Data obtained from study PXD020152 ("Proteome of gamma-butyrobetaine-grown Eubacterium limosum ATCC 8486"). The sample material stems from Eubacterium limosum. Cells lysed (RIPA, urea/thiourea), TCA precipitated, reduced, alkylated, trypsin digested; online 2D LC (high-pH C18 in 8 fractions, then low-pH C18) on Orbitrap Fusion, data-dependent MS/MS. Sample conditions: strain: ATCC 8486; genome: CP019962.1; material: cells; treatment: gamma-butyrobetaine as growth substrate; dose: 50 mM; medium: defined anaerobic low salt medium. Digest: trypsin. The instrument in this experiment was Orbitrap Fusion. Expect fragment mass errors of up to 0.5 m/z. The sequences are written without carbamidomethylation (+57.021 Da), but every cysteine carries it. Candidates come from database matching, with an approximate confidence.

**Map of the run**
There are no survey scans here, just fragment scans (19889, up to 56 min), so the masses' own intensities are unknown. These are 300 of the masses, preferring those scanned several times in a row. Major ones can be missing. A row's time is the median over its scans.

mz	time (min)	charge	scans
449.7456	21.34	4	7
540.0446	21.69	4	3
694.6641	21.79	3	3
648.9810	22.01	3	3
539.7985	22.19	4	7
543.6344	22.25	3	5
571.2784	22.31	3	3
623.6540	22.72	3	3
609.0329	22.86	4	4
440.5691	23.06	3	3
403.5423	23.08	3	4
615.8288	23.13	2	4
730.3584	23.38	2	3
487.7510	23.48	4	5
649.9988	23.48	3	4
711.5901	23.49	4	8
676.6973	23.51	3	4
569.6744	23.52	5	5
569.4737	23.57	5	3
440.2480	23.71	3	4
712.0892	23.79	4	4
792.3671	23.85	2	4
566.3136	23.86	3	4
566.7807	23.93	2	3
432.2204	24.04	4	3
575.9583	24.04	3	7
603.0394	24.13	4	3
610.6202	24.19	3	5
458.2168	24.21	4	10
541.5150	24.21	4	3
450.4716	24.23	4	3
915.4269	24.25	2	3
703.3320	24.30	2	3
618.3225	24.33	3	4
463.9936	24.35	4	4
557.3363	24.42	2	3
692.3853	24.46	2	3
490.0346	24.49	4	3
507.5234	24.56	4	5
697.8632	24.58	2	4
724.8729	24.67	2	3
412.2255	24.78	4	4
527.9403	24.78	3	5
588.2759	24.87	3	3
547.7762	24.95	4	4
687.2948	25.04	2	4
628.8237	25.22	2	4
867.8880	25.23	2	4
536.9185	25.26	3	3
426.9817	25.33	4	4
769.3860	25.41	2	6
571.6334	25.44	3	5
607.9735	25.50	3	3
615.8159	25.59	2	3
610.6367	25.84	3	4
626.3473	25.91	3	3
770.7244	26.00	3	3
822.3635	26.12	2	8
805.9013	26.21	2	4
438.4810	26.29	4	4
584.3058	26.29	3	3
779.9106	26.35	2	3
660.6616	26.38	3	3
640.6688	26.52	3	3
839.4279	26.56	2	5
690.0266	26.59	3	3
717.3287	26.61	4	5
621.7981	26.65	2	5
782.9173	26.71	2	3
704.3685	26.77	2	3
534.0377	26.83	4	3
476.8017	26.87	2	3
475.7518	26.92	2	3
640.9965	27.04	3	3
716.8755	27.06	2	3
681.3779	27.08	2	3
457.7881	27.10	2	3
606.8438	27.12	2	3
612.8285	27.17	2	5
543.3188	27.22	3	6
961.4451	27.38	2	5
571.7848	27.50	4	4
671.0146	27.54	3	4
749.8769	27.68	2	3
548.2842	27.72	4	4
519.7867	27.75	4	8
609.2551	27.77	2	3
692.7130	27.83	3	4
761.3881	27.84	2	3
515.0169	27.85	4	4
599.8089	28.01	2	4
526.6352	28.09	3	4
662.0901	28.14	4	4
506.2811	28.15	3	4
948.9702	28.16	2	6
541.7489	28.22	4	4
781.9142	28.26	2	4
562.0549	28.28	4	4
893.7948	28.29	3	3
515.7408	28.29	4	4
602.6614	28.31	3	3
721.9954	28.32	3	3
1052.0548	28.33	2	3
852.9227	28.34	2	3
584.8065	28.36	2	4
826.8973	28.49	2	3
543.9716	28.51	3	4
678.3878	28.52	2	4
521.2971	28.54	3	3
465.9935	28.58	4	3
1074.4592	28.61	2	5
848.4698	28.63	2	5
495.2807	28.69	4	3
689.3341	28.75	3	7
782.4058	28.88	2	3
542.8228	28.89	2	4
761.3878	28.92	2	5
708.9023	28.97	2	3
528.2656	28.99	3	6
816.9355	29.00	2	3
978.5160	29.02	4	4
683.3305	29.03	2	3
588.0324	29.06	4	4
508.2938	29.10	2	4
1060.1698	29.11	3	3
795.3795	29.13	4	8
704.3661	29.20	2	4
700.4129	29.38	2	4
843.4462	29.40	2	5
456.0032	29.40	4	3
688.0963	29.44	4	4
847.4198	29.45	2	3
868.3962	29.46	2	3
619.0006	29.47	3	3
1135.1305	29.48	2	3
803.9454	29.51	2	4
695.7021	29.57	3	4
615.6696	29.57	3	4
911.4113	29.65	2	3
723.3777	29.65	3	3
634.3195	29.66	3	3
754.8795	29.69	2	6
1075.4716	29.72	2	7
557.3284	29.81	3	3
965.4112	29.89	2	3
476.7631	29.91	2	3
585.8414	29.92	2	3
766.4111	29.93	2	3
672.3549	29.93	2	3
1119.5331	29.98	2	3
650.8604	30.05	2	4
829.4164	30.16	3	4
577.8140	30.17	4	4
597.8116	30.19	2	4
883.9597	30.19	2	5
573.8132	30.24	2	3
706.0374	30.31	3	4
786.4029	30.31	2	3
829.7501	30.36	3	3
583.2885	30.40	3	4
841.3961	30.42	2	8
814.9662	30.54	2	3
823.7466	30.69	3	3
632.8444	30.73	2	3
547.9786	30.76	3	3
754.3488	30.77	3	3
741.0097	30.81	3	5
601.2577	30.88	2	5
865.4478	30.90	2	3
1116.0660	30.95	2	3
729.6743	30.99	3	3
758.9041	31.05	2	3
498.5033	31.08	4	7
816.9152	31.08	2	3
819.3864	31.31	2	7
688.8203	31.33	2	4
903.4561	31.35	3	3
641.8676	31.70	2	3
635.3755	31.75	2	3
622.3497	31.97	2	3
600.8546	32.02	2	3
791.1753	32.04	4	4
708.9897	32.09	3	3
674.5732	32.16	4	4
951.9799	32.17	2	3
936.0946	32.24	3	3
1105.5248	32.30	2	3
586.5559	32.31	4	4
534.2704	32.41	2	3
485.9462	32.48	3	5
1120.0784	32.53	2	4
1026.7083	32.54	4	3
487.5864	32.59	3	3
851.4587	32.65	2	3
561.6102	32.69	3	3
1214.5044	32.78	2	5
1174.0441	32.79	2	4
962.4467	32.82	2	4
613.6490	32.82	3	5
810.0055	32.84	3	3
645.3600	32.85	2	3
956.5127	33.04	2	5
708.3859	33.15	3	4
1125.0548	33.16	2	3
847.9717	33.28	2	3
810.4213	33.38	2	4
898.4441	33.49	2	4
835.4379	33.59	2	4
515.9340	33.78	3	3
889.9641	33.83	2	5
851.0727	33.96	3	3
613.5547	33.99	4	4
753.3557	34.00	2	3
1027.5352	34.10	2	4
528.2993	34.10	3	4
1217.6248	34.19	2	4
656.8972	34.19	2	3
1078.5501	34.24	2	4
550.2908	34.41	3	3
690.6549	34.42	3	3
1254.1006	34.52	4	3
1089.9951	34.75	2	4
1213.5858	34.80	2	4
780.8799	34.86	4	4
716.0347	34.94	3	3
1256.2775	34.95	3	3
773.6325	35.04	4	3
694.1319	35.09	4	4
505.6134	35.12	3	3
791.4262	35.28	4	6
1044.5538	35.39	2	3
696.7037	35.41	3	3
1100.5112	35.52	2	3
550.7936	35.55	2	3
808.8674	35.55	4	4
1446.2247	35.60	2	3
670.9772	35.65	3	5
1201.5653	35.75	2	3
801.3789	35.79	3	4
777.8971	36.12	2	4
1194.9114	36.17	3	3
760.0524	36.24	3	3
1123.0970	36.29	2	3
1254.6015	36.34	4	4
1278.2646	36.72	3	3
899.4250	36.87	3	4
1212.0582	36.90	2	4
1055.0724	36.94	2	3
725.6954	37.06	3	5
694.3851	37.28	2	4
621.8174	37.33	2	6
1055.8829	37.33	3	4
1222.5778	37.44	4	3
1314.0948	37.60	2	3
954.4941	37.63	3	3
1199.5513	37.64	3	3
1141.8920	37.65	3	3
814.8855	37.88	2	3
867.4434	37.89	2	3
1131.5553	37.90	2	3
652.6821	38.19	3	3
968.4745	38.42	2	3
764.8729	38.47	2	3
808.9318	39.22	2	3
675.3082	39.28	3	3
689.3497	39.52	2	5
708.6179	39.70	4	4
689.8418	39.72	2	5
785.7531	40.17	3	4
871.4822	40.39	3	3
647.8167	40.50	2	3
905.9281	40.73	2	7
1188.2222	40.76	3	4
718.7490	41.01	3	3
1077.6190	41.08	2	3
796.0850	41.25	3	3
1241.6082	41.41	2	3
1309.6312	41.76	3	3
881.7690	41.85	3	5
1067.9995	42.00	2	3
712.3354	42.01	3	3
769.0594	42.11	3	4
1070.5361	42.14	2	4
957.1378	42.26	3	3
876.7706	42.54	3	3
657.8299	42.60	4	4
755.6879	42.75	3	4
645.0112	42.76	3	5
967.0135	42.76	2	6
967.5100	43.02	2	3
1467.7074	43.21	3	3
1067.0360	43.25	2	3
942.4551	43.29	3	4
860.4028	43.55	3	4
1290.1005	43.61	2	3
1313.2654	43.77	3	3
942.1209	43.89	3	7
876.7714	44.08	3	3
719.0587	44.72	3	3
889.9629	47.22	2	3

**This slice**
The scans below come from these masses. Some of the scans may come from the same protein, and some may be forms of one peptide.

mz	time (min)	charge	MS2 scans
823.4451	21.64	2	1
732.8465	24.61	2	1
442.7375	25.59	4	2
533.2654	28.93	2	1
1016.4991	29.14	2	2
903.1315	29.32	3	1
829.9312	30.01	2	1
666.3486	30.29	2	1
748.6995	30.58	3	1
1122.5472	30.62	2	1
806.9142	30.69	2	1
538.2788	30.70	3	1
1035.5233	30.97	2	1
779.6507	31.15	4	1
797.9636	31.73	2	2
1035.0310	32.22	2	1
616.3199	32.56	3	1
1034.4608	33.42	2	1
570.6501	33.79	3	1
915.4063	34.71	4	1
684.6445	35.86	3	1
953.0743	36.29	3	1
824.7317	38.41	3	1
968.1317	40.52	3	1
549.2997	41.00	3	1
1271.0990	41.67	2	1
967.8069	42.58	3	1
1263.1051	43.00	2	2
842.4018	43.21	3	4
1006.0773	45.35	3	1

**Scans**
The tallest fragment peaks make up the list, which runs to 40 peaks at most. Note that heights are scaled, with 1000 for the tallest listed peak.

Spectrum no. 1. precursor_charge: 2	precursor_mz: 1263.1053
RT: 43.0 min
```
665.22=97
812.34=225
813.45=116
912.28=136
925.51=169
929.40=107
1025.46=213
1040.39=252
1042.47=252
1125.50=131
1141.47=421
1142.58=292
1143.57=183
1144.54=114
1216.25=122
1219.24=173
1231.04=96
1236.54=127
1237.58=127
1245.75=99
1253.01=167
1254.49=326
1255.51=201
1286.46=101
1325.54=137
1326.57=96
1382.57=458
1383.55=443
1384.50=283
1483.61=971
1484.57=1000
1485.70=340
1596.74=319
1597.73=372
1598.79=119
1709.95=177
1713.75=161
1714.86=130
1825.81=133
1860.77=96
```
Likeliest peptide: IENAGDTDLITGALTDIFEMEEK - almost certain
Protein: DNA-directed RNA polymerase subunit beta' (rpoC, A0ABT5US91)
Explained peaks: 665.22: y(5), 812.34: y(6), 813.45: y(6) M+1, 912.28: b(9)-NH3, 925.51: y(7), 929.40: b(9), 1025.46: b(10)-NH3, 1040.39: y(8), 1042.47: b(10), 1125.50: b(11)-H2O, 1141.47: y(9), 1142.58: y(9) M+1, 1236.54: y(10)-H2O, 1237.58: y(10)-NH3, 1325.54: y(11), 1326.57: y(11) M+1, 1382.57: y(12), 1383.55: y(12) M+1, 1483.61: y(13), 1484.57: y(13) M+1, 1596.74: y(14), 1597.73: y(14) M+1, 1709.95: y(15), 1713.75: b(17), 1714.86: b(17) M+1, 1860.77: b(18)

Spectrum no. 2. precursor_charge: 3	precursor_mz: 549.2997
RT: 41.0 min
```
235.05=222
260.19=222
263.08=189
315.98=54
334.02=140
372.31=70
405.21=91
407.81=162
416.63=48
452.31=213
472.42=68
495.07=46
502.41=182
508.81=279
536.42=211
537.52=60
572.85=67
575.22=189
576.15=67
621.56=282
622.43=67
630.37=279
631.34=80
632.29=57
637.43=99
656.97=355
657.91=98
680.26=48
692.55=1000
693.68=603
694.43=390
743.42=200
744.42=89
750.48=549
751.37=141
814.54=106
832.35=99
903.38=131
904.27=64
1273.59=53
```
Likeliest peptide: DFAAGIGAEAIQELLK - almost certain
Protein: DNA-directed RNA polymerase subunit beta' (rpoC, A0ABT5US91)
Explained peaks: 235.05: a(2), 260.19: y(2), 263.08: b(2), 334.02: b(3), 372.31: y(6)++, 405.21: b(4), 407.81: b(9)-H2O++ or y(7)++, 416.63: b(9)++, 452.31: b(10)++, 472.42: y(8)++, 502.41: y(4), 508.81: b(11)++, 536.42: y(10)++, 572.85: b(12)++, 575.22: b(6), 576.15: b(6) M+1, 621.56: y(12)++, 630.37: y(5), 631.34: y(5) M+1, 632.29: b(7), 637.43: b(13)++, 656.97: y(13)++, 692.55: y(14)++, 743.42: y(6), 744.42: y(6) M+1, 750.48: b(15)++, 814.54: y(7), 832.35: b(9), 903.38: b(10), 904.27: b(10) M+1, 1273.59: b(13)

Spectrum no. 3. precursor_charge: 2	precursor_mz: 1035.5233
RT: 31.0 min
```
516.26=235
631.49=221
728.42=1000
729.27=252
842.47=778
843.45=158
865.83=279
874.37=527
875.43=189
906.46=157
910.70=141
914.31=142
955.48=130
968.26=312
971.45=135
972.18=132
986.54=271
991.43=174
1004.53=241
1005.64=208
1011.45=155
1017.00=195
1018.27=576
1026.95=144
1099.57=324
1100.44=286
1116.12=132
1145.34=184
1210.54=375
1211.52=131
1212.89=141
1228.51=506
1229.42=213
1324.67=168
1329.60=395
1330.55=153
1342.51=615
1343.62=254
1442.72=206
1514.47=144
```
Likeliest peptide: IEAGQEITEGSINPN[Deamidated]DILR - highly likely
Protein: DNA-directed RNA polymerase subunit beta' (rpoC, A0ABT5US91)
Explained peaks: 516.26: y(4), 631.49: y(5), 728.42: y(6), 729.27: y(6) M+1, 842.47: y(7) or b(8), 955.48: y(8), 971.45: b(9), 1011.45: b(10)-NH3, 1099.57: y(10), 1100.44: y(10) M+1, 1210.54: b(12)-H2O, 1211.52: b(12)-H2O M+1, 1228.51: y(11), 1229.42: y(11) M+1, 1324.67: b(13)-H2O, 1329.60: y(12), 1330.55: y(12) M+1, 1342.51: b(13), 1343.62: b(13) M+1, 1442.72: y(13)

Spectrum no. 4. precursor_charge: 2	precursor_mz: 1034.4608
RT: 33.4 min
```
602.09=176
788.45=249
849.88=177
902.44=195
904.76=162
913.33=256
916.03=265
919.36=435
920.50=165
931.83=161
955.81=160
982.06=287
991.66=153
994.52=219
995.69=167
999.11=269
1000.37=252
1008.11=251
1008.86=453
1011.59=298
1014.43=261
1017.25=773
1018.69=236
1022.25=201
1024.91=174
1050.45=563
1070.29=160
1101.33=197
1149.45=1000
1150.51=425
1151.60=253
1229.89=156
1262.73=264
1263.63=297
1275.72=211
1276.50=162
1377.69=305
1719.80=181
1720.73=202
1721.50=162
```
Likeliest peptide: ELSDDMDIVM[Oxidation]DDDNILAK - highly likely
Protein: DNA-directed RNA polymerase subunit beta' (rpoC, A0ABT5US91)
Explained peaks: 788.45: y(7), 913.33: y(16)++, 919.36: b(8), 920.50: b(8) M+1, 1000.37: b(9)-H2O, 1018.69: b(9), 1050.45: y(9), 1149.45: y(10), 1150.51: y(10) M+1, 1262.73: y(11), 1377.69: y(12), 1719.80: b(15)-H2O

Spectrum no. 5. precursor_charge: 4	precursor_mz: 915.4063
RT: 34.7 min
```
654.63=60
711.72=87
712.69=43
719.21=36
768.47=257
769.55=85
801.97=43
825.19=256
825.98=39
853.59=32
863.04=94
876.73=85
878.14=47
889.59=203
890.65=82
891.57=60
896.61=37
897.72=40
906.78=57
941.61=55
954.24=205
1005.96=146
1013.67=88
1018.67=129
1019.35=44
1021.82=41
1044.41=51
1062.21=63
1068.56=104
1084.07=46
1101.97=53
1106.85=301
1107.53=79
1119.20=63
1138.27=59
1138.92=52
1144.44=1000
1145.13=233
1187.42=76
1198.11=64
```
Likeliest peptide: VELDYDREDEDDEEEELIDDM[Oxidation]IKDDITNVK - almost certain
Protein: DNA-directed RNA polymerase subunit beta' (rpoC, A0ABT5US91)
Explained peaks: 768.47: y(13)++, 825.19: y(14)++, 876.73: b(14)++, 889.59: y(15)++, 941.61: b(15)++, 954.24: y(16)++, 1005.96: b(16)++, 1018.67: y(17)++, 1068.56: y(26)+++, 1106.85: y(27)+++, 1119.20: b(18)++, 1144.44: y(28)+++, 1198.11: y(20)++

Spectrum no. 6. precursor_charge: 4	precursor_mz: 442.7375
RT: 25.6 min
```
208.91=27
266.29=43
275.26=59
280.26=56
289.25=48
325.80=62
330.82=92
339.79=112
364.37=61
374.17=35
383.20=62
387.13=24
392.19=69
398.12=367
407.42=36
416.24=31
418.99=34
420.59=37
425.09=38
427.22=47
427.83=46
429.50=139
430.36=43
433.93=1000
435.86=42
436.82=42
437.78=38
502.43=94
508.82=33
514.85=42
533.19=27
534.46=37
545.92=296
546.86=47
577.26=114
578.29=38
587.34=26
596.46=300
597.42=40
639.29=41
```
Likeliest peptide: AHGPTITSETLDEIKR - almost certain
Protein: DNA-directed RNA polymerase subunit beta' (rpoC, A0ABT5US91)
Explained peaks: 330.82: y(5)++ or b(7)-H2O++, 339.79: b(7)++, 398.12: y(10)+++, 416.24: y(3), 502.43: y(8)++, 545.92: y(9)++ or b(11)-H2O++, 577.26: b(6), 578.29: b(6) M+1, 596.46: y(10)++

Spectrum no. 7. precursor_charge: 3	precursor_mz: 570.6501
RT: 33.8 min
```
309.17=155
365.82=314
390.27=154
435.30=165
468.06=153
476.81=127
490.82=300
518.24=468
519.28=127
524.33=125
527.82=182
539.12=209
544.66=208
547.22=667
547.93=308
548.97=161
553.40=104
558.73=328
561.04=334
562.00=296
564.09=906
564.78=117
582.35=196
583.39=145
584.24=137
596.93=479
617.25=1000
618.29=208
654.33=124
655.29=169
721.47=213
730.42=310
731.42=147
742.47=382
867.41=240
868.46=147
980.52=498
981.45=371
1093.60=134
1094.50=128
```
Likeliest peptide: LLELDAPDIIVQNEK - almost certain
Protein: DNA-directed RNA polymerase subunit beta' (rpoC, A0ABT5US91)
Explained peaks: 309.17: y(5)++, 365.82: y(6)++, 390.27: y(3), 490.82: b(9)++, 518.24: y(4), 519.28: y(4) M+1, 547.22: b(10)++, 564.09: y(10)++, 564.78: parent-H2O+++, 596.93: b(11)++, 617.25: y(5), 618.29: y(5) M+1, 655.29: b(6), 730.42: y(6), 731.42: y(6) M+1, 742.47: y(13)++, 867.41: b(8), 868.46: b(8) M+1, 980.52: b(9), 981.45: b(9) M+1, 1093.60: b(10)

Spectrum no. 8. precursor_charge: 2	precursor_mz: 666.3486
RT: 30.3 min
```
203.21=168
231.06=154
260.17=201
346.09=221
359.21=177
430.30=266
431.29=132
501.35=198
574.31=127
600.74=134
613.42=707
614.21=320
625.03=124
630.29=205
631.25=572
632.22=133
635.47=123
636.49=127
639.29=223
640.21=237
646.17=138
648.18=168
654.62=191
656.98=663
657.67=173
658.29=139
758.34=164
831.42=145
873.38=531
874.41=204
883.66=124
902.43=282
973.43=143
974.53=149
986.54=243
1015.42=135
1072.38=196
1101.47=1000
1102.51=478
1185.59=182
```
Likeliest peptide: MVDLDQEAAVLK - almost certain
Protein: DNA-directed RNA polymerase subunit beta' (rpoC, A0ABT5US91)
Explained peaks: 203.21: a(2), 231.06: b(2), 260.17: y(2), 346.09: b(3), 359.21: y(3), 430.30: y(4), 501.35: y(5), 574.31: b(5), 600.74: y(11)++, 630.29: y(6), 656.98: parent-H2O++, 758.34: y(7), 831.42: b(7), 873.38: y(8), 874.41: y(8) M+1, 902.43: b(8), 973.43: b(9), 986.54: y(9), 1072.38: b(10), 1101.47: y(10), 1102.51: y(10) M+1, 1185.59: b(11)

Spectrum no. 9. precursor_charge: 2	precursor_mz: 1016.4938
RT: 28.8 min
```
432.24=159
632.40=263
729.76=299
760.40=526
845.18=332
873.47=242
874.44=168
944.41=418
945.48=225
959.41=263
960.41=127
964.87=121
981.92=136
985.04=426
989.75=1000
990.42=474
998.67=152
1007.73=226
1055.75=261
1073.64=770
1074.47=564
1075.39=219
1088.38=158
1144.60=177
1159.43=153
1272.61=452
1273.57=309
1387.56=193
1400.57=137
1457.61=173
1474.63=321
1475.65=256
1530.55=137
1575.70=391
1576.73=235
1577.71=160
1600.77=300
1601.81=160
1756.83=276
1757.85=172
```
Likeliest peptide: DEVITSDQAEAIQEAGVEK - almost certain
Protein: DNA-directed RNA polymerase subunit beta' (rpoC, A0ABT5US91)
Explained peaks: 432.24: y(4), 632.40: y(6), 760.40: y(7), 845.18: y(16)++, 873.47: y(8), 874.44: y(8) M+1, 944.41: y(9), 945.48: y(9) M+1, 959.41: b(9), 960.41: b(9) M+1, 1007.73: parent-H2O++, 1073.64: y(10), 1074.47: y(10) M+1, 1088.38: b(10), 1144.60: y(11), 1159.43: b(11), 1272.61: y(12), 1273.57: y(12) M+1, 1387.56: y(13), 1400.57: b(13), 1457.61: y(14)-NH3, 1474.63: y(14), 1475.65: y(14) M+1, 1575.70: y(15), 1576.73: y(15) M+1, 1600.77: b(15), 1601.81: b(15) M+1, 1756.83: b(17), 1757.85: b(17) M+1

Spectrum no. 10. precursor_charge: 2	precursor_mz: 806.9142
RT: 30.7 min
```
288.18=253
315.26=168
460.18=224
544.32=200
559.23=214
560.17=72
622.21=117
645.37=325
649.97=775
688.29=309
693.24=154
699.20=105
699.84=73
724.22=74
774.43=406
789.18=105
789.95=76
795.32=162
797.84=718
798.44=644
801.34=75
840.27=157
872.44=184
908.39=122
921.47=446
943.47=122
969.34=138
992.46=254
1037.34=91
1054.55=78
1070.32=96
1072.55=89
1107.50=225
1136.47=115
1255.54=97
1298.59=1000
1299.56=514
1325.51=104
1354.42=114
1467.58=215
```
Likeliest peptide: QSVPEEAALEVGDIR - almost certain
Protein: UDP-glucose 4-epimerase (B2M23_17040, A0AAC9W3X6)
Explained peaks: 288.18: y(2), 315.26: b(3), 460.18: y(4), 559.23: y(5), 560.17: y(5) M+1, 649.97: y(12)++, 688.29: y(6), 699.20: y(13)++, 724.22: b(7)-NH3, 795.32: b(8)-NH3, 797.84: parent-H2O++, 801.34: y(7), 872.44: y(8), 908.39: b(9)-NH3, 943.47: y(9), 1037.34: b(10)-NH3, 1072.55: y(10), 1136.47: b(11)-NH3, 1298.59: y(12), 1299.56: y(12) M+1, 1325.51: b(13)

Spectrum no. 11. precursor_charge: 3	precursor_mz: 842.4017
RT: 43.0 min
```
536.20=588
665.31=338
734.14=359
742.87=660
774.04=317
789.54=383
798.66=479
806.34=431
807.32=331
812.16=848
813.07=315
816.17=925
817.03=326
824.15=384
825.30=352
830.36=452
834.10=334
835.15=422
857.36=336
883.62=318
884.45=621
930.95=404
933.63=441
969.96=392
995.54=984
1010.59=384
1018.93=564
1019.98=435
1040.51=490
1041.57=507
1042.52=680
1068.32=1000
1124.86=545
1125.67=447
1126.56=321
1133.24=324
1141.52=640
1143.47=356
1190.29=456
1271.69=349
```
The same neutral mass as scan 1, at another charge and at about the same time. The peaks in common include that scan's b(10), y(5), y(8) and y(9).
Likeliest peptide: IENAGDTDLITGALTDIFEMEEK - highly likely
Protein: DNA-directed RNA polymerase subunit beta' (rpoC, A0ABT5US91)
Explained peaks: 536.20: y(4), 665.31: y(5), 857.36: b(17)++, 930.95: b(18)++, 995.54: b(19)++, 1040.51: y(8), 1042.52: b(10), 1141.52: y(9), 1143.47: b(11), 1190.29: b(22)++, 1271.69: b(13)

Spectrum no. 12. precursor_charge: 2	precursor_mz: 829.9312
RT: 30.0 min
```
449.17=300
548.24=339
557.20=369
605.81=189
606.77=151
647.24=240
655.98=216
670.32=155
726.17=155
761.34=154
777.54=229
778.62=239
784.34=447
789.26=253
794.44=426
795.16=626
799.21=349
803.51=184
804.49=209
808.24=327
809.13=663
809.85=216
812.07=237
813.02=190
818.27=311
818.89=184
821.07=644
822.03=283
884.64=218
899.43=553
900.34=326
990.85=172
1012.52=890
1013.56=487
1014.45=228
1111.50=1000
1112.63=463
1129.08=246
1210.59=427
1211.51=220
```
Likeliest peptide: GYEVVVLDNLSTGHR - almost certain
Protein: UDP-glucose 4-epimerase (B2M23_17040, A0AAC9W3X6)
Explained peaks: 449.17: b(4), 548.24: b(5), 557.20: y(5), 605.81: y(11)++, 647.24: b(6), 670.32: y(6), 784.34: y(7), 821.07: parent-H2O++, 899.43: y(8), 900.34: y(8) M+1, 1012.52: y(9), 1013.56: y(9) M+1, 1111.50: y(10), 1112.63: y(10) M+1, 1210.59: y(11), 1211.51: y(11) M+1

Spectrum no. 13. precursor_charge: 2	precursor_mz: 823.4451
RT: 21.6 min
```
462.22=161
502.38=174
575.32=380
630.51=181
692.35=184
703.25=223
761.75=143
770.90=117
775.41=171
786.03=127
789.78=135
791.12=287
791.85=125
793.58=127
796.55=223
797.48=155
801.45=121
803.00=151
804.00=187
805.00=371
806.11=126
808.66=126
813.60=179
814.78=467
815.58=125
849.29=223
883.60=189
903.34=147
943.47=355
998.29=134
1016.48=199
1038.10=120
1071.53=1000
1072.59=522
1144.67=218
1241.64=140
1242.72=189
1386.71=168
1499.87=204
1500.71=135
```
Same neutral mass as scan 2, in a different charge state, but 19 min earlier. Recurring here: scan 2's b(6), b(10), y(4), y(5) and y(14)++.
Likeliest peptide: DFAAGIGAEAIQELLK - almost certain
Protein: DNA-directed RNA polymerase subunit beta' (rpoC, A0ABT5US91)
Explained peaks: 462.22: b(5), 502.38: y(4), 575.32: b(6), 630.51: y(5), 692.35: y(14)++, 703.25: b(8), 796.55: y(7)-H2O, 814.78: parent-H2O++, 903.34: b(10), 943.47: y(8), 1016.48: b(11), 1071.53: y(10), 1072.59: y(10) M+1, 1144.67: b(12), 1241.64: y(12), 1386.71: b(14), 1499.87: b(15), 1500.71: b(15) M+1

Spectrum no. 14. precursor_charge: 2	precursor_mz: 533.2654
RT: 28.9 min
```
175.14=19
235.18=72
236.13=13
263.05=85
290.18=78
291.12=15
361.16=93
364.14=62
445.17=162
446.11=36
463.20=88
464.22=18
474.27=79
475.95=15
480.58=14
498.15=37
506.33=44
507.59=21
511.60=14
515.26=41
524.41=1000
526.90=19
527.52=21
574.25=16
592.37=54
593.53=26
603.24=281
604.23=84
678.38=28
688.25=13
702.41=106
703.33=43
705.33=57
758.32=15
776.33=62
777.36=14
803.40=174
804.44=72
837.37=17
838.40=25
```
Likeliest peptide: DFTVEIADR - almost certain
Protein: UDP-glucose 4-epimerase (B2M23_17040, A0AAC9W3X6)
Explained peaks: 175.14: y(1), 235.18: a(2), 263.05: b(2), 290.18: y(2), 361.16: y(3), 364.14: b(3), 445.17: b(4)-H2O, 446.11: b(4)-H2O M+1, 463.20: b(4), 464.22: b(4) M+1, 474.27: y(4), 524.41: parent-H2O++, 574.25: b(5)-H2O, 592.37: b(5), 593.53: b(5) M+1, 603.24: y(5), 604.23: y(5) M+1, 702.41: y(6), 703.33: y(6) M+1, 705.33: b(6), 758.32: b(7)-H2O, 776.33: b(7), 777.36: b(7) M+1, 803.40: y(7), 804.44: y(7) M+1

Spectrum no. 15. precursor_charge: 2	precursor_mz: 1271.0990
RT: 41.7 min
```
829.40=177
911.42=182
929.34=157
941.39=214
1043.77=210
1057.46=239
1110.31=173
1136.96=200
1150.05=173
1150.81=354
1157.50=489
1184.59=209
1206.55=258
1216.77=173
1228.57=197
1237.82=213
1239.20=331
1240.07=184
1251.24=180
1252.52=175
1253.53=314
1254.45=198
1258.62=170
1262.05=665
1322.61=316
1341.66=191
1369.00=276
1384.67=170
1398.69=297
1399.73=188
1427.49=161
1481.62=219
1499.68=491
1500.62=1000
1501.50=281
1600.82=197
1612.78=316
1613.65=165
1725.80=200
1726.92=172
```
Compared with scan 1, this peptide measures about 15.99 Da heavier. The peaks in common include that scan's b(9). Shifted by that mass: scan 1's y(7) to 941.39, y(9) to 1157.50, y(11) to 1341.66, y(12) to 1398.69, y(13) to 1499.68.
Likeliest peptide: IENAGDTDLITGALTDIFEM[Oxidation]EEK - highly likely
Protein: DNA-directed RNA polymerase subunit beta' (rpoC, A0ABT5US91)
Explained peaks: 911.42: b(9)-H2O, 929.34: b(9), 941.39: y(7), 1057.46: y(19)++, 1150.05: y(21)++, 1157.50: y(9), 1252.52: y(10)-H2O, 1253.53: y(10)-NH3 or b(13)-H2O, 1262.05: parent-H2O++, 1341.66: y(11), 1384.67: b(14), 1398.69: y(12), 1399.73: y(12) M+1, 1499.68: y(13), 1600.82: b(16), 1612.78: y(14), 1613.65: y(14) M+1, 1725.80: y(15), 1726.92: y(15) M+1

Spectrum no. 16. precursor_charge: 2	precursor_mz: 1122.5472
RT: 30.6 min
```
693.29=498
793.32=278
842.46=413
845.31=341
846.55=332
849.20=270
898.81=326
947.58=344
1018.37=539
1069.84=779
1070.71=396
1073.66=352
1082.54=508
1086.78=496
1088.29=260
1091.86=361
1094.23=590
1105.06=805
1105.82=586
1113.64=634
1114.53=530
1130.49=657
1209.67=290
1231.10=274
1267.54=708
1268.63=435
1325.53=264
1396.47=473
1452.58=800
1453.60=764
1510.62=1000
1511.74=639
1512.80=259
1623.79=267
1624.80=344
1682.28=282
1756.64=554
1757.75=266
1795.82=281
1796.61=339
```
Likeliest peptide: GYEVTAINEHGEVIEDLAER - almost certain
Protein: DNA-directed RNA polymerase subunit beta' (rpoC, A0ABT5US91)
Explained peaks: 845.31: y(7), 898.81: y(16)++, 1073.66: y(9), 1094.23: y(19)++, 1113.64: parent-H2O++, 1130.49: y(10), 1267.54: y(11), 1268.63: y(11) M+1, 1396.47: y(12), 1510.62: y(13), 1511.74: y(13) M+1, 1623.79: y(14), 1756.64: b(16), 1757.75: b(16) M+1, 1795.82: y(16)

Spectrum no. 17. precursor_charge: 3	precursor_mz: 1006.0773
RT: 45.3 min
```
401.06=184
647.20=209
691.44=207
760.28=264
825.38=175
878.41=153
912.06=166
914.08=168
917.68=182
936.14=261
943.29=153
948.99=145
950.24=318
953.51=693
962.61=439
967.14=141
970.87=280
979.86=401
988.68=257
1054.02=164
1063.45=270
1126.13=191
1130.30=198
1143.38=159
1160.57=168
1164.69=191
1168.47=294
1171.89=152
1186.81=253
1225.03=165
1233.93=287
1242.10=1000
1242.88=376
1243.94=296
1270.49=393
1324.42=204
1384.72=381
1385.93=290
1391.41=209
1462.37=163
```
Likeliest peptide: AFDMFDMDFLDNSSSEASDMIIGDLDD - about even
Protein: DNA-directed RNA polymerase subunit beta' (rpoC, A0ABT5US91), if the peptide is right
Explained peaks: 647.20: y(6), 760.28: y(7), 953.51: b(17)-H2O++, 962.61: b(17)++, 1063.45: b(19)++, 1164.69: y(11), 1242.10: b(22)++, 1270.49: b(23)++, 1384.72: b(25)++, 1462.37: b(12)

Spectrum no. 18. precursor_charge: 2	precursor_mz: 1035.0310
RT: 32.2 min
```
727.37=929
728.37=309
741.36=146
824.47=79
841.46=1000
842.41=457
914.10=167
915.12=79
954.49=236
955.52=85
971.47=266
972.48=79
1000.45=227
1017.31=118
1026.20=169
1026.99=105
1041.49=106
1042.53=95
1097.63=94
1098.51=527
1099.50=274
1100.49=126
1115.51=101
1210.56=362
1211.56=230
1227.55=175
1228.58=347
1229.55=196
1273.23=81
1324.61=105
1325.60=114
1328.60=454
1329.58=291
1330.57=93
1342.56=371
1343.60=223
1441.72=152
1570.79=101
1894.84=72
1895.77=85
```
Likeliest peptide: IEAGQEITEGSINPNDILR - almost certain
Protein: DNA-directed RNA polymerase subunit beta' (rpoC, A0ABT5US91)
Explained peaks: 727.37: y(6), 728.37: y(6) M+1, 741.36: b(7), 841.46: y(7), 914.10: y(17)++, 954.49: y(8), 955.52: y(8) M+1, 971.47: b(9), 972.48: b(9) M+1, 1000.45: a(10), 1026.20: parent-H2O++, 1041.49: y(9), 1098.51: y(10), 1099.50: y(10) M+1, 1115.51: b(11), 1210.56: b(12)-H2O or y(11)-NH3, 1227.55: y(11), 1228.58: b(12), 1229.55: b(12) M+1, 1324.61: b(13)-H2O, 1325.60: b(13)-NH3, 1328.60: y(12), 1329.58: y(12) M+1, 1342.56: b(13), 1343.60: b(13) M+1, 1441.72: y(13), 1570.79: y(14), 1894.84: b(18), 1895.77: b(18) M+1

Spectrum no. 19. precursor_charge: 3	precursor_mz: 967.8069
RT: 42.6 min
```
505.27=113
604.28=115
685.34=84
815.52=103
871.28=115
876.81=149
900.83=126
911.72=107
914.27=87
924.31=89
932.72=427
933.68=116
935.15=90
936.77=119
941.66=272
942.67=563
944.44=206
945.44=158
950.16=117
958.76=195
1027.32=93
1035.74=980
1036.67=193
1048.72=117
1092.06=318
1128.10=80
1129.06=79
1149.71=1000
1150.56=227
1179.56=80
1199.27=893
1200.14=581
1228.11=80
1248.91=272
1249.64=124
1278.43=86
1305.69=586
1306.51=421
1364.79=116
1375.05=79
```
Likeliest peptide: YQNVVDIWNNATDEVTDALLSHLDR - highly likely
Protein: DNA-directed RNA polymerase subunit beta' (rpoC, A0ABT5US91)
Explained peaks: 505.27: b(4), 604.28: b(5), 815.52: b(7)-NH3, 924.31: y(8), 942.67: y(17)++, 1035.74: y(18)++, 1092.06: y(19)++, 1149.71: y(20)++, 1199.27: y(21)++, 1248.91: y(22)++, 1305.69: y(23)++

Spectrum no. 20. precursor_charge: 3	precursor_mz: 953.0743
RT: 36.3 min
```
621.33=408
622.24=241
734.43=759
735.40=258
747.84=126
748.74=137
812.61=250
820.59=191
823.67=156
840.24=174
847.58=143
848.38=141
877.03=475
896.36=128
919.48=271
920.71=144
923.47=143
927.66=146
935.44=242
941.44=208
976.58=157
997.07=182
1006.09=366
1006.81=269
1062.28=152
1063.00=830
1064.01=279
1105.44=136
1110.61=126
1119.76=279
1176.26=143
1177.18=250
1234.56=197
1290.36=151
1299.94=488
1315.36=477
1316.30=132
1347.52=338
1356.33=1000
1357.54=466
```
Relative to scan 5, the neutral mass is about 801.40 Da lighter. The peaks in common include that scan's b(14)++, b(15)++ and b(16)++.
Likeliest peptide: VELDYDREDEDDEEEELIDDMIK - almost certain
Protein: DNA-directed RNA polymerase subunit beta' (rpoC, A0ABT5US91)
Explained peaks: 621.33: y(5), 734.43: y(6), 747.84: b(12)++, 812.61: b(13)++, 847.58: y(7), 877.03: b(14)++, 919.48: y(15)++, 941.44: b(15)++, 976.58: y(8), 997.07: b(16)-H2O++, 1006.09: b(16)++, 1062.28: y(17)++ or b(17)++, 1119.76: y(18)++, 1299.94: b(21)++, 1315.36: y(21)++, 1356.33: b(22)++

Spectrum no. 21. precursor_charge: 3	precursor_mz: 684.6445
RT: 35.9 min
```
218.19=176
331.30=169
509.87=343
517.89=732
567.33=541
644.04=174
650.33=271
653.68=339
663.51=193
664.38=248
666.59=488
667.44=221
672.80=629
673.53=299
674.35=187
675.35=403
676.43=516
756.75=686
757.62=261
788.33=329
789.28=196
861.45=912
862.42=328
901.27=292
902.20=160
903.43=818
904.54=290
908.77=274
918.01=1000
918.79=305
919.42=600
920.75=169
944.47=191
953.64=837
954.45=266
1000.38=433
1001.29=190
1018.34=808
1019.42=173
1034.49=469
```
Relative to scan 4, this peptide measures about 16.00 Da lighter. The peaks in common include scan 4's b(8), b(9) and y(7). Moved by the same mass: scan 4's y(9) to 1034.49.
Likeliest peptide: ELSDDMDIVMDDDNILAK - highly likely
Protein: DNA-directed RNA polymerase subunit beta' (rpoC, A0ABT5US91)
Explained peaks: 218.19: y(2), 331.30: y(3), 509.87: b(9)++, 517.89: y(9)++, 567.33: y(10)++, 673.53: y(6), 788.33: y(7), 789.28: y(7) M+1, 861.45: b(15)++, 901.27: b(8)-H2O, 902.20: b(8)-H2O M+1, 903.43: y(8), 904.54: y(8) M+1, 918.01: b(16)++, 919.42: b(8), 944.47: b(17)-H2O++, 953.64: b(17)++, 1018.34: b(9), 1019.42: b(9) M+1, 1034.49: y(9)

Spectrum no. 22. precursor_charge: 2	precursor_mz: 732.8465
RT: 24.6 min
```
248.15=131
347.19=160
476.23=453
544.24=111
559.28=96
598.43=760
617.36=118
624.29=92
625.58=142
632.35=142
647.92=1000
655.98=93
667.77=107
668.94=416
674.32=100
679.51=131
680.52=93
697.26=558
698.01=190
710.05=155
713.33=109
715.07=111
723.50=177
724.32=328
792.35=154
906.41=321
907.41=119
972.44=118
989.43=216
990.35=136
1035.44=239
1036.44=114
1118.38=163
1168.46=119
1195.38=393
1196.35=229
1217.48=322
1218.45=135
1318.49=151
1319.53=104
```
Likeliest peptide: GIVCENCGVEVTK - almost certain
Protein: DNA-directed RNA polymerase subunit beta' (rpoC, A0ABT5US91)
Explained peaks: 248.15: y(2), 347.19: y(3), 476.23: y(4), 559.28: b(5), 598.43: y(10)++, 632.35: y(6), 647.92: y(11)++, 792.35: y(7), 906.41: y(8), 907.41: y(8) M+1, 972.44: b(9)-NH3, 989.43: b(9), 990.35: b(9) M+1, 1035.44: y(9), 1036.44: y(9) M+1, 1118.38: b(10), 1195.38: y(10), 1196.35: y(10) M+1, 1217.48: b(11), 1218.45: b(11) M+1, 1318.49: b(12), 1319.53: b(12) M+1

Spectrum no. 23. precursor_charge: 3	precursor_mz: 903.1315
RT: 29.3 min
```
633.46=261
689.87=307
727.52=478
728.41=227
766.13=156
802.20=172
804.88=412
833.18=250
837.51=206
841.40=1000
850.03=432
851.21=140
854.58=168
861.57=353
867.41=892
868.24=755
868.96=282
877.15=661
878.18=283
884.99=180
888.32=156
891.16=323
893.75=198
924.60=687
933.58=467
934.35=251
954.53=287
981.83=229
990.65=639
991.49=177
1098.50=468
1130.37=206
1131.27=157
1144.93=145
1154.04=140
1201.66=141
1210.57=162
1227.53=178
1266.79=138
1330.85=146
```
Likeliest peptide: VHTGDKIEAGQEITEGSINPNDILR selected as M+1 - almost certain
Protein: DNA-directed RNA polymerase subunit beta' (rpoC, A0ABT5US91)
Explained peaks: 633.46: b(12)++, 689.87: b(13)++, 727.52: y(6), 728.41: y(6) M+1, 804.88: b(15)++, 841.40: y(7), 850.03: y(15)++, 877.15: b(17)++, 924.60: b(18)-H2O++, 933.58: b(18)++, 954.53: y(8), 990.65: b(19)++, 1098.50: y(10), 1154.04: b(22)++, 1210.57: y(11)-NH3 or b(23)++, 1227.53: y(11), 1266.79: b(24)++

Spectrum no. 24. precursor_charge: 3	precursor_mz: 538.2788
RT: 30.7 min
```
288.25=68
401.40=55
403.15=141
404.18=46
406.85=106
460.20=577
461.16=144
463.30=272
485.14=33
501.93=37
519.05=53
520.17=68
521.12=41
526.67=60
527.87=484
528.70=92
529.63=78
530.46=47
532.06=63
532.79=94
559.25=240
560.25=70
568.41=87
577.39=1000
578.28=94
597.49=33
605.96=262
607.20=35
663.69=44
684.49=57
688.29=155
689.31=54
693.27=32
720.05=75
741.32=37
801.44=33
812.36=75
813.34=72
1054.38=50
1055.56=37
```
Same neutral mass as scan 10, at another charge and at about the same time. Recurring here: scan 10's y(2), y(4), y(5), y(6) and y(7).
Likeliest peptide: QSVPEEAALEVGDIR - almost certain
Protein: UDP-glucose 4-epimerase (B2M23_17040, A0AAC9W3X6)
Explained peaks: 288.25: y(2), 401.40: y(7)++, 403.15: y(3), 404.18: y(3) M+1, 406.85: b(8)++, 460.20: y(4), 461.16: y(4) M+1, 463.30: b(9)++ or y(9)-H2O++, 527.87: b(10)++, 559.25: y(5), 560.25: y(5) M+1, 568.41: b(11)-H2O++, 577.39: b(11)++, 605.96: b(12)++, 688.29: y(6), 689.31: y(6) M+1, 720.05: b(14)++, 741.32: b(7), 801.44: y(7), 812.36: b(8), 1054.38: b(10), 1055.56: b(10) M+1

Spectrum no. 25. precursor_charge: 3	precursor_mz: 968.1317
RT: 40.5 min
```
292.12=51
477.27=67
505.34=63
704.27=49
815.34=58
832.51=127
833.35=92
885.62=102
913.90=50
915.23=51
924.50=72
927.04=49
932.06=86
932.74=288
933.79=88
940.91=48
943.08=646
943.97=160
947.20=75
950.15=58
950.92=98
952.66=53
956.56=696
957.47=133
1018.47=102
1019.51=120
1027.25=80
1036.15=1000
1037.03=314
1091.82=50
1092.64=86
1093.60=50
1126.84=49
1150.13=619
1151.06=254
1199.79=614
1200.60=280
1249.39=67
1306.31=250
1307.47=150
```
Against scan 19, the neutral mass is about 0.97 Da heavier. Shared peaks include scan 19's b(4), y(8), y(17)++, y(18)++, y(20)++ and y(22)++.
Likeliest peptide: YQNVVDIWN[Deamidated]NATDEVTDALLSHLDR - about even / YQNVVDIWNN[Deamidated]ATDEVTDALLSHLDR - less likely
Too few site-determining ions to place the modification firmly.
Protein: DNA-directed RNA polymerase subunit beta' (rpoC, A0ABT5US91)
Explained peaks, assuming the first: 292.12: b(2), 477.27: a(4), 505.34: b(4), 815.34: b(7)-NH3, 832.51: b(14)++ or b(7), 885.62: y(16)++, 913.90: y(24)+++, 924.50: y(8), 932.74: b(16)++, 943.08: y(17)++, 1018.47: b(8), 1036.15: y(18)++, 1092.64: y(19)++, 1150.13: y(20)++, 1199.79: y(21)++, 1249.39: y(22)++, 1306.31: y(23)++

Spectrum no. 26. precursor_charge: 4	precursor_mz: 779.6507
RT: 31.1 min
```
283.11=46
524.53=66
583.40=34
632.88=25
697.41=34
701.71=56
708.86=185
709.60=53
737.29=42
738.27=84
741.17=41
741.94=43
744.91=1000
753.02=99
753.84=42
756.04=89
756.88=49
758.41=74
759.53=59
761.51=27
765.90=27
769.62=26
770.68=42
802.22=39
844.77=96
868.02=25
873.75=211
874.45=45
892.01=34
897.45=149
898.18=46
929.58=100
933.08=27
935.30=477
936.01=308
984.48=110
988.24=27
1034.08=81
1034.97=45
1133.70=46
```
Likeliest peptide: YFNASGAHPSGEIGEDHAPETHLIPLILK selected as M+2 - highly likely
Protein: UDP-glucose 4-epimerase (B2M23_17040, A0AAC9W3X6)
Explained peaks: 283.11: a(2), 524.53: y(9)++, 632.88: y(17)+++, 756.04: y(21)+++, 844.77: y(24)+++ or b(24)+++, 873.75: y(25)+++, 892.01: y(16)++, 897.45: y(26)+++, 935.30: y(27)+++, 984.48: y(28)+++, 1034.08: b(20)++, 1133.70: y(21)++

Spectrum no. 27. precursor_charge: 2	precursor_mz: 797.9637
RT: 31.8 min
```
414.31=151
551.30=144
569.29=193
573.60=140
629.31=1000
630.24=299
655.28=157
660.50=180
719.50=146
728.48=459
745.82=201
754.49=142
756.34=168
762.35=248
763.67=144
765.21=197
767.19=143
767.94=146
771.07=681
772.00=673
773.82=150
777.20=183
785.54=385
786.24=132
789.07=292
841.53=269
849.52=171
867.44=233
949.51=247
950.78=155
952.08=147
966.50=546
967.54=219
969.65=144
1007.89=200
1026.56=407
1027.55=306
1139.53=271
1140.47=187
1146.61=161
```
Likeliest peptide: ENVIIGQLVPAGTGVK - highly likely
Protein: DNA-directed RNA polymerase subunit beta' (rpoC, A0ABT5US91)
Explained peaks: 551.30: b(5)-H2O, 569.29: b(5), 629.31: y(7), 630.24: y(7) M+1, 728.48: y(8), 754.49: b(7), 789.07: parent-H2O++, 841.53: y(9), 849.52: b(8)-H2O, 867.44: b(8), 949.51: b(9)-NH3, 966.50: b(9), 967.54: b(9) M+1, 969.65: y(10), 1026.56: y(11), 1027.55: y(11) M+1, 1139.53: y(12), 1140.47: y(12) M+1

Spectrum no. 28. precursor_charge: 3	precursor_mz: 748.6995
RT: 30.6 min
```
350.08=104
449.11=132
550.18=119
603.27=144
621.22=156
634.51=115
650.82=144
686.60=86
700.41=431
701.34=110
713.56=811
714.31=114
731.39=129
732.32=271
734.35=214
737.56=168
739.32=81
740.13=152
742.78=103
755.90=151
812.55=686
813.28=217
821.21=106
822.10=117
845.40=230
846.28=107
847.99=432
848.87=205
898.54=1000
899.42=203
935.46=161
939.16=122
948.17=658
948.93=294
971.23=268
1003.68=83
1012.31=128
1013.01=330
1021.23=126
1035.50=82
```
Likeliest peptide: GYEVTAINEHGEVIEDLAER - almost certain
Protein: DNA-directed RNA polymerase subunit beta' (rpoC, A0ABT5US91)
Explained peaks: 350.08: b(3), 449.11: b(4), 550.18: b(5), 603.27: y(5), 621.22: b(6), 634.51: y(11)++, 650.82: b(12)++, 700.41: b(13)++, 714.31: y(6)-H2O, 732.32: y(6), 734.35: b(7), 742.78: parent-H2O+++, 755.90: y(13)++, 812.55: y(14)++, 821.21: b(15)++, 845.40: y(7), 846.28: y(7) M+1, 847.99: y(15)++, 898.54: y(16)++, 935.46: b(17)++, 948.17: y(17)++, 971.23: b(18)++, 1035.50: b(19)++

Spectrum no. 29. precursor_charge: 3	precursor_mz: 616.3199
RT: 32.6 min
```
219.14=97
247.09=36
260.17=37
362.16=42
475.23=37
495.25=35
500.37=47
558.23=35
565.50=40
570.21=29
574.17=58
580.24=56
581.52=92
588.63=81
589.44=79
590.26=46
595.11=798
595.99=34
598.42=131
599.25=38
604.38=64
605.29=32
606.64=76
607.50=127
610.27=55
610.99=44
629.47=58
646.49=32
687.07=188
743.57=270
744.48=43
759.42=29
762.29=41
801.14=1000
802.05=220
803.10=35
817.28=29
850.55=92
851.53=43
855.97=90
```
Likeliest peptide: M[Oxidation]VDLDQEAAVLKEELK - almost certain
Protein: DNA-directed RNA polymerase subunit beta' (rpoC, A0ABT5US91)
Explained peaks: 219.14: a(2), 247.09: b(2), 260.17: y(2), 362.16: b(3), 475.23: b(4), 495.25: b(9)++, 500.37: y(4)-H2O, 565.50: y(10)++, 646.49: y(5), 687.07: y(12)++, 743.57: y(13)++, 759.42: y(6), 801.14: y(14)++, 850.55: y(15)++

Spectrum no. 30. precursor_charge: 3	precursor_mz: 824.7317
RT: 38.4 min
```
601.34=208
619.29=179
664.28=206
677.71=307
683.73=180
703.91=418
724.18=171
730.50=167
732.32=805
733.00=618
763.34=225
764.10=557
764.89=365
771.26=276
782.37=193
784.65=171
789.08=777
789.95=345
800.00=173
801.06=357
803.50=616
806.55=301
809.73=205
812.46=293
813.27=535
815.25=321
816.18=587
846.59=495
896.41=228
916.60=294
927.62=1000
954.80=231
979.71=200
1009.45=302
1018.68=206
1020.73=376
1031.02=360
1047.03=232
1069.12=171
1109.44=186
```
Likeliest peptide: SETSDVYNLGNGN[Deamidated]GFSVLEVIEK - about even / SETSDVYNLGN[Deamidated]GNGFSVLEVIEK - less likely
Too few site-determining ions to place the modification firmly.
Protein: UDP-glucose 4-epimerase (B2M23_17040, A0AAC9W3X6)
Explained peaks, assuming the first: 601.34: b(6)-H2O, 619.29: b(6) or b(12)++, 703.91: y(13)++, 730.50: y(6), 732.32: y(14)++, 782.37: b(7), 789.08: y(15)++, 812.46: y(7)-NH3, 896.41: b(8), 916.60: y(8), 927.62: y(17)++, 1009.45: b(9)

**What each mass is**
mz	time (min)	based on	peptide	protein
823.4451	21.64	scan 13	DFAAGIGAEAIQELLK	rpoC
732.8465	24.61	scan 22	GIVCENCGVEVTK	rpoC
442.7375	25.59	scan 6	AHGPTITSETLDEIKR	rpoC
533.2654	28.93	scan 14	DFTVEIADR	UDP-glucose 4-epimerase (A0AAC9W3X6)
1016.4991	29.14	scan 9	DEVITSDQAEAIQEAGVEK	rpoC
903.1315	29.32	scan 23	VHTGDKIEAGQEITEGSINPNDILR selected as M+1	rpoC
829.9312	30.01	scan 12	GYEVVVLDNLSTGHR	UDP-glucose 4-epimerase (A0AAC9W3X6)
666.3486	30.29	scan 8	MVDLDQEAAVLK	rpoC
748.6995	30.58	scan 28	GYEVTAINEHGEVIEDLAER	rpoC
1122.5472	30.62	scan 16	GYEVTAINEHGEVIEDLAER	rpoC
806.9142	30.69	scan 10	QSVPEEAALEVGDIR	UDP-glucose 4-epimerase (A0AAC9W3X6)
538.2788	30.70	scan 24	QSVPEEAALEVGDIR	UDP-glucose 4-epimerase (A0AAC9W3X6)
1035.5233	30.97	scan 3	IEAGQEITEGSINPN[Deamidated]DILR	rpoC
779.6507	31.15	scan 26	YFNASGAHPSGEIGEDHAPETHLIPLILK selected as M+2	UDP-glucose 4-epimerase (A0AAC9W3X6)
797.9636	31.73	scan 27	ENVIIGQLVPAGTGVK	rpoC
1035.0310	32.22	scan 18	IEAGQEITEGSINPNDILR	rpoC
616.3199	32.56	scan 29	M[Oxidation]VDLDQEAAVLKEELK	rpoC
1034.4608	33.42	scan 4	ELSDDMDIVM[Oxidation]DDDNILAK	rpoC
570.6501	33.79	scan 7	LLELDAPDIIVQNEK	rpoC
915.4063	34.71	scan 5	VELDYDREDEDDEEEELIDDM[Oxidation]IKDDITNVK	rpoC
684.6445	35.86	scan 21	ELSDDMDIVMDDDNILAK	rpoC
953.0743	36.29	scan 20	VELDYDREDEDDEEEELIDDMIK	rpoC
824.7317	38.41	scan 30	SETSDVYNLGNGN[Deamidated]GFSVLEVIEK (site uncertain)	UDP-glucose 4-epimerase (A0AAC9W3X6)
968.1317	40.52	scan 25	YQNVVDIWN[Deamidated]NATDEVTDALLSHLDR (site uncertain)	rpoC
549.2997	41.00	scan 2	DFAAGIGAEAIQELLK	rpoC
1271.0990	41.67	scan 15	IENAGDTDLITGALTDIFEM[Oxidation]EEK	rpoC
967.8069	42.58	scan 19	YQNVVDIWNNATDEVTDALLSHLDR	rpoC
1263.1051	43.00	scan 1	IENAGDTDLITGALTDIFEMEEK	rpoC
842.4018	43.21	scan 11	IENAGDTDLITGALTDIFEMEEK	rpoC
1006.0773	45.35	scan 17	AFDMFDMDFLDNSSSEASDMIIGDLDD (uncertain)	rpoC, if the peptide is right

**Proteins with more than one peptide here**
- Scans 1, 2, 3, 4, 5, 6, 7, 8, 9, 11, 13, 15, 16, 18, 19, 20, 21, 22, 23, 25, 27, 28 and 29: 16 peptides of DNA-directed RNA polymerase subunit beta' (rpoC, A0ABT5US91). These scans cover residues 73-85, 166-197, 272-286, 607-622, 675-699, 800-819, 842-860, 988-1012, 1056-1078, 1139-1154 and 1159-1206 of its 1250 residues. Scan 17 may belong here too.
- Scans 10, 12, 14, 24, 26 and 30: 5 peptides of UDP-glucose 4-epimerase (B2M23_17040, A0AAC9W3X6). These scans cover residues 24-53, 168-196, 243-265 and 273-281 of its 330 residues.